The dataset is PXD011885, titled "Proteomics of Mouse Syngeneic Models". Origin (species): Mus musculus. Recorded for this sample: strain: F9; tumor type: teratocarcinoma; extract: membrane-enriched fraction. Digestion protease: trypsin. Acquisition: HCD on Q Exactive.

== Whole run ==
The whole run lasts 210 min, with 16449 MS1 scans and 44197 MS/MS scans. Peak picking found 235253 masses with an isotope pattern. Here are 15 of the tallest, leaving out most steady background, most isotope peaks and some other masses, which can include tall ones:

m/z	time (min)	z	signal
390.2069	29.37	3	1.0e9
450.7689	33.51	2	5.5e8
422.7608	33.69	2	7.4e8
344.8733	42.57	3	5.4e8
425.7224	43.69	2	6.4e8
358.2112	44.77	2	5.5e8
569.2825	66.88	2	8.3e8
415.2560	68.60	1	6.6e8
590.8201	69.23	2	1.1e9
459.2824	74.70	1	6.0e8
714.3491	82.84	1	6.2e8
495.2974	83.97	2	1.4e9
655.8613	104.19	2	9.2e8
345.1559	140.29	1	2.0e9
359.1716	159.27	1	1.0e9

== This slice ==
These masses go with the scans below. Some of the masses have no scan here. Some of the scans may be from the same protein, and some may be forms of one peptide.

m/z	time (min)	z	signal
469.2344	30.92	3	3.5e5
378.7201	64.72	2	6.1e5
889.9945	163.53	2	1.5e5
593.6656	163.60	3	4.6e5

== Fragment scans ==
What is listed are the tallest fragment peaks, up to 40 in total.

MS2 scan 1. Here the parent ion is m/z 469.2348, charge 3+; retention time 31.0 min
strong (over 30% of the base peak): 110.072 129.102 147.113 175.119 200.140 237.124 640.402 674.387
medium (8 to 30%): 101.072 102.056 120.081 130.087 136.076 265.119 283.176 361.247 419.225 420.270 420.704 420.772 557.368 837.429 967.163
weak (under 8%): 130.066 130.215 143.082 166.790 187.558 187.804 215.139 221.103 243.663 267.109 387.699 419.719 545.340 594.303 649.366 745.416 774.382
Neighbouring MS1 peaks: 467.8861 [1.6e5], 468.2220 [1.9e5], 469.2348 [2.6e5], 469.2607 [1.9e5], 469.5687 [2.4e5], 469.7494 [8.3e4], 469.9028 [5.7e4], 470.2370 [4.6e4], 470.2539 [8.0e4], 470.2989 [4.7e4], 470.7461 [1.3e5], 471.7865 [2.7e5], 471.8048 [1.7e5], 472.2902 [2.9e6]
Match: unknown

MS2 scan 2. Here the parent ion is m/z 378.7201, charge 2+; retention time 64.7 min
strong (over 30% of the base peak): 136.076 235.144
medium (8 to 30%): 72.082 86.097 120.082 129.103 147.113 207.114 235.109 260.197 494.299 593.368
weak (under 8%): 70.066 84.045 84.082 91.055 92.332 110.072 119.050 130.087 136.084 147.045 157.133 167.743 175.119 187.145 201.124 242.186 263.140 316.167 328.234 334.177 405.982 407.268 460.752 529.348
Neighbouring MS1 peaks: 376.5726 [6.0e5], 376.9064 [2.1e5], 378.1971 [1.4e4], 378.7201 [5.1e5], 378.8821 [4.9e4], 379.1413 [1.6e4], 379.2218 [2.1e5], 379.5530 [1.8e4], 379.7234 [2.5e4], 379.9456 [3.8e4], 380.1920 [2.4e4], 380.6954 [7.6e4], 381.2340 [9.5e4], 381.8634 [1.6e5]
Match: unidentified

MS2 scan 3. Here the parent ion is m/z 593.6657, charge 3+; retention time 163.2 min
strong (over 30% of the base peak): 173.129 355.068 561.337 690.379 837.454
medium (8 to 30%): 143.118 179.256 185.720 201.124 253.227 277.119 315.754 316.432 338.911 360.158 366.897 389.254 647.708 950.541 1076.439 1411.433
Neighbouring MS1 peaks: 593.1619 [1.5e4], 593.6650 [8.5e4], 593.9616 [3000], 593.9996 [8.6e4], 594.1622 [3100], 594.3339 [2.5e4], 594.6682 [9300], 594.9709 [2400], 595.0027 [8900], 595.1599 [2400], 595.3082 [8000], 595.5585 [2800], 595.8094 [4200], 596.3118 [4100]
Match: TVMDLAVVLFETATLR
Confidence in the match: 90%
Other contenders: n/a
From: Endoplasmin (Hsp90b1, P08113)
Ion assignments: a2 (173.129), b2 (201.124), internal FE (277.119), y3 (389.254), y5 (561.337), y6 (690.379), y7 (837.454), y8 (950.541)

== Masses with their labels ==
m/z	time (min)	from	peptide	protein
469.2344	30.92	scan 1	not assigned	-
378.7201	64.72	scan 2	not assigned	-
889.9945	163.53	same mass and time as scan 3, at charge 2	TVMDLAVVLFETATLR	Hsp90b1
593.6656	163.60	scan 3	TVMDLAVVLFETATLR	Hsp90b1